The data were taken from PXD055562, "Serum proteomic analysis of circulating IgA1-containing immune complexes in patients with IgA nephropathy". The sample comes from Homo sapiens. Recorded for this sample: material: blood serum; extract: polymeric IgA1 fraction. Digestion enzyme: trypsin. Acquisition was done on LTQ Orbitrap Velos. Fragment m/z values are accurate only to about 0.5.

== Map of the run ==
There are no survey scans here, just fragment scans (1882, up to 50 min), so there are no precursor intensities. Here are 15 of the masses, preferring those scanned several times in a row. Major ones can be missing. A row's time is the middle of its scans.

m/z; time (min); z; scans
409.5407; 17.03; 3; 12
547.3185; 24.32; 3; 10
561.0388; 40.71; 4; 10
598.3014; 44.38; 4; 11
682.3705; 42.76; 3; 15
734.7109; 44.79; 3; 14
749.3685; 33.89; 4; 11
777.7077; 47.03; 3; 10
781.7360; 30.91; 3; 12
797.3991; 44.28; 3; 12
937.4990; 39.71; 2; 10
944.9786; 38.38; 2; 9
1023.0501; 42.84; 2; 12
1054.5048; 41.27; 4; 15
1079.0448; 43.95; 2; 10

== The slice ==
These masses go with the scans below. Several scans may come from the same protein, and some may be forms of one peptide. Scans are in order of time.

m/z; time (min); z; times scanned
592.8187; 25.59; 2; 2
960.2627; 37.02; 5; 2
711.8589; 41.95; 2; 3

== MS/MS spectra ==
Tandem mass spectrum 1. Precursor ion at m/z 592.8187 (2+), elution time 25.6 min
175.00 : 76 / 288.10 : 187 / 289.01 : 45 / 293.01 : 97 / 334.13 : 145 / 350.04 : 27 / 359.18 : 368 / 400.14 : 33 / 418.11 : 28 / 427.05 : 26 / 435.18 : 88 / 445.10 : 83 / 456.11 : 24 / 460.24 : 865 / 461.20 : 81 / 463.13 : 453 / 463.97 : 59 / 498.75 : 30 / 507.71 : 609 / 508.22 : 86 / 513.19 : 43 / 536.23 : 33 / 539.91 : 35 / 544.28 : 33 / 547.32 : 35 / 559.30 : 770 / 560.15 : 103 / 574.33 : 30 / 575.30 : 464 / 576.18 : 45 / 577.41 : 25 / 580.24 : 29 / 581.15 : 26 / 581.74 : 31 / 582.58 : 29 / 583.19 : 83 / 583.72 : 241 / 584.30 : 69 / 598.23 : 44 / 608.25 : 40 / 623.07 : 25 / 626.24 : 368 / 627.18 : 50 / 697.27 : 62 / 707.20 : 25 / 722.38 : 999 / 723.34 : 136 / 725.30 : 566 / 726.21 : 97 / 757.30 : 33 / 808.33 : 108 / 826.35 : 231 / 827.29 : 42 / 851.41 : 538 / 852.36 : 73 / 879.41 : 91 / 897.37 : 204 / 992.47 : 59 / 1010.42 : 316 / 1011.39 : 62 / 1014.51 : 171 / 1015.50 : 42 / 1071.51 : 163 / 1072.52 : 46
Ion assignments: 460.24 y4; 725.30 b7; 359.18 y3; 1010.42 b10; 583.72 precursor-18^2; 826.35 b8; 897.37 b9; 288.10 y2; 808.33 b8-18; 726.21 b7 13C; 879.41 b9-18; 461.20 y4 13C; 697.27 a7; 1011.39 b10 13C; 992.47 b10-18; 513.19 b5-18; 827.29 b8 13C; 580.24 y5-17; 707.20 b7-18
Ranking:
1. MAARTGHTALR 98%
Source protein: Coenzyme Q-binding protein COQ10 homolog B, mitochondrial (COQ10B, Q9H8M1)

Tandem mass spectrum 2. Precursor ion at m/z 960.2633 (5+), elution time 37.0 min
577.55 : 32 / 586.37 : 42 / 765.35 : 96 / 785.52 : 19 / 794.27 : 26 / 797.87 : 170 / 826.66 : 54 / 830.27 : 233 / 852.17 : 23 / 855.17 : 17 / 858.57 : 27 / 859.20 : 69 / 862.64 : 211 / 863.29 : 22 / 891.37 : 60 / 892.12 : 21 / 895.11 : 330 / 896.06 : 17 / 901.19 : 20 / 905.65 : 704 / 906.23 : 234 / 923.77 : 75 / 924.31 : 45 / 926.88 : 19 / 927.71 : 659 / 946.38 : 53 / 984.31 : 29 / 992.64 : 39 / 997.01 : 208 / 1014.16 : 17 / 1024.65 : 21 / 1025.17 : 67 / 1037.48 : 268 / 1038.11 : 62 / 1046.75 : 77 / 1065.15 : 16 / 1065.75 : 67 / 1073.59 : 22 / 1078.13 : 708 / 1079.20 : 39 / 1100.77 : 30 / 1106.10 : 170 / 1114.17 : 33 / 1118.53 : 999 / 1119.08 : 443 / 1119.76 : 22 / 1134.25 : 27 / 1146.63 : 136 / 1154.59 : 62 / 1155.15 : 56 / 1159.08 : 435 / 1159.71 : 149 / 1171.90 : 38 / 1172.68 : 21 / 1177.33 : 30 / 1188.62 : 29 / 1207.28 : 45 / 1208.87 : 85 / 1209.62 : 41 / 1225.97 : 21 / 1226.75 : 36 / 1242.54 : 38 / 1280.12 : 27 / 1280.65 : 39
Ion assignments: 1159.71 b20^2
Ranking:
1. EFSQRIFCHGAPPFVVLNM(+15.99)QHWKSEDLAYVPYYLDLSDHK selected as M+1 20%
2. EFSQRIFCHGAPPFVVLN(+0.98)M(+15.99)QHWKSEDLAYVPYYLDLSDHK 10%
The extra dalton could be deamidation or an isotope peak.
Source protein: Dopamine receptor-interacting protein 1 (DORIP1, Q4W4Y0), if the peptide is right

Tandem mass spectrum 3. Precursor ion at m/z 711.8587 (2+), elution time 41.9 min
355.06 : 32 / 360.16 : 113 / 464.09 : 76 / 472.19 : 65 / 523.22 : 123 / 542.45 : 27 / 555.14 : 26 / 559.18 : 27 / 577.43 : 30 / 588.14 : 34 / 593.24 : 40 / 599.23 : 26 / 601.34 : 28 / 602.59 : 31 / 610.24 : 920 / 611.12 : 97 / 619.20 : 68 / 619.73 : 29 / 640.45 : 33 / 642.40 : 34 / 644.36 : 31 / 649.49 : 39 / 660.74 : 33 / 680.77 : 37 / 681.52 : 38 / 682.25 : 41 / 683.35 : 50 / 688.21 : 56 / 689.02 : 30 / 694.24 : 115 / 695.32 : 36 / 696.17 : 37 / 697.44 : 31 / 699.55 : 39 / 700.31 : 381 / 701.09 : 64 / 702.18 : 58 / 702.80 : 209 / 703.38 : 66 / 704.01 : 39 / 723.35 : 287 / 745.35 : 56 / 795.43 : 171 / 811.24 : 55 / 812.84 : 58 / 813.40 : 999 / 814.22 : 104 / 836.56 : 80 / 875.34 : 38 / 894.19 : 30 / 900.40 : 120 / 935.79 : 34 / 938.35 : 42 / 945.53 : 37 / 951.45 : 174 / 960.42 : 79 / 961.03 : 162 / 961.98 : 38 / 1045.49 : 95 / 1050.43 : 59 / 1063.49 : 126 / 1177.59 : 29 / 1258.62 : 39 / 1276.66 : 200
Ion assignments: 813.40 b7; 610.24 y5; 700.31 b6; 723.35 y6; 702.80 precursor-18^2; 1276.66 b11; 795.43 b7-18; 1063.49 y9; 523.22 y9-18^2; 360.16 b3; 814.22 b7 13C; 611.12 y5 13C; 1045.49 y9-18; 960.42 b8; 683.35 b6-17; 682.25 b6-18; 593.24 y5-17; 1258.62 b11-18
Ranking:
1. TEEDPKLFQSTK 98%
Source protein: Membrane-associated phosphatidylinositol transfer protein 2 (PITPNM2, Q9BZ72)

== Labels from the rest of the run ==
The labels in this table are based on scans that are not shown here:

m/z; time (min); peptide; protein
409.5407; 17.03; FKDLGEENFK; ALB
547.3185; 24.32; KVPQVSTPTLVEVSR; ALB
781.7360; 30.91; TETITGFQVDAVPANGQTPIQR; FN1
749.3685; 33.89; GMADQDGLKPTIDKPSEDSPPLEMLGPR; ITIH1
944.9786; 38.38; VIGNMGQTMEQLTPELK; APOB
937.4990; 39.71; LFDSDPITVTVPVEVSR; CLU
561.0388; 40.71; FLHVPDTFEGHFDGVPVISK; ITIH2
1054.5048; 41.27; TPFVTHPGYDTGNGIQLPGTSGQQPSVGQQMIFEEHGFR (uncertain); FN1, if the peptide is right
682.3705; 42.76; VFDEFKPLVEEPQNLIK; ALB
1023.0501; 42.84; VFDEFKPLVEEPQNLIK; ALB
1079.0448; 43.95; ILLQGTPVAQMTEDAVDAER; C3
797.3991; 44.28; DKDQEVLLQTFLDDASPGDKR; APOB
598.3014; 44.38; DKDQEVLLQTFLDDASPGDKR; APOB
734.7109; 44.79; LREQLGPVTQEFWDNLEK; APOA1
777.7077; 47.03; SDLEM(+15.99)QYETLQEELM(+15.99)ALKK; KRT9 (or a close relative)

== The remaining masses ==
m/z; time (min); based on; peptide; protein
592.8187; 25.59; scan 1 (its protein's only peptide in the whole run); MAARTGHTALR; COQ10B (rests on one peptide)
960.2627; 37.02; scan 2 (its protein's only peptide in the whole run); EFSQRIFCHGAPPFVVLNM(+15.99)QHWKSEDLAYVPYYLDLSDHK selected as M+1 (only a guess); DORIP1, if the peptide is right (rests on one peptide)
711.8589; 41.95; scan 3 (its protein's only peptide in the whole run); TEEDPKLFQSTK; PITPNM2 (rests on one peptide)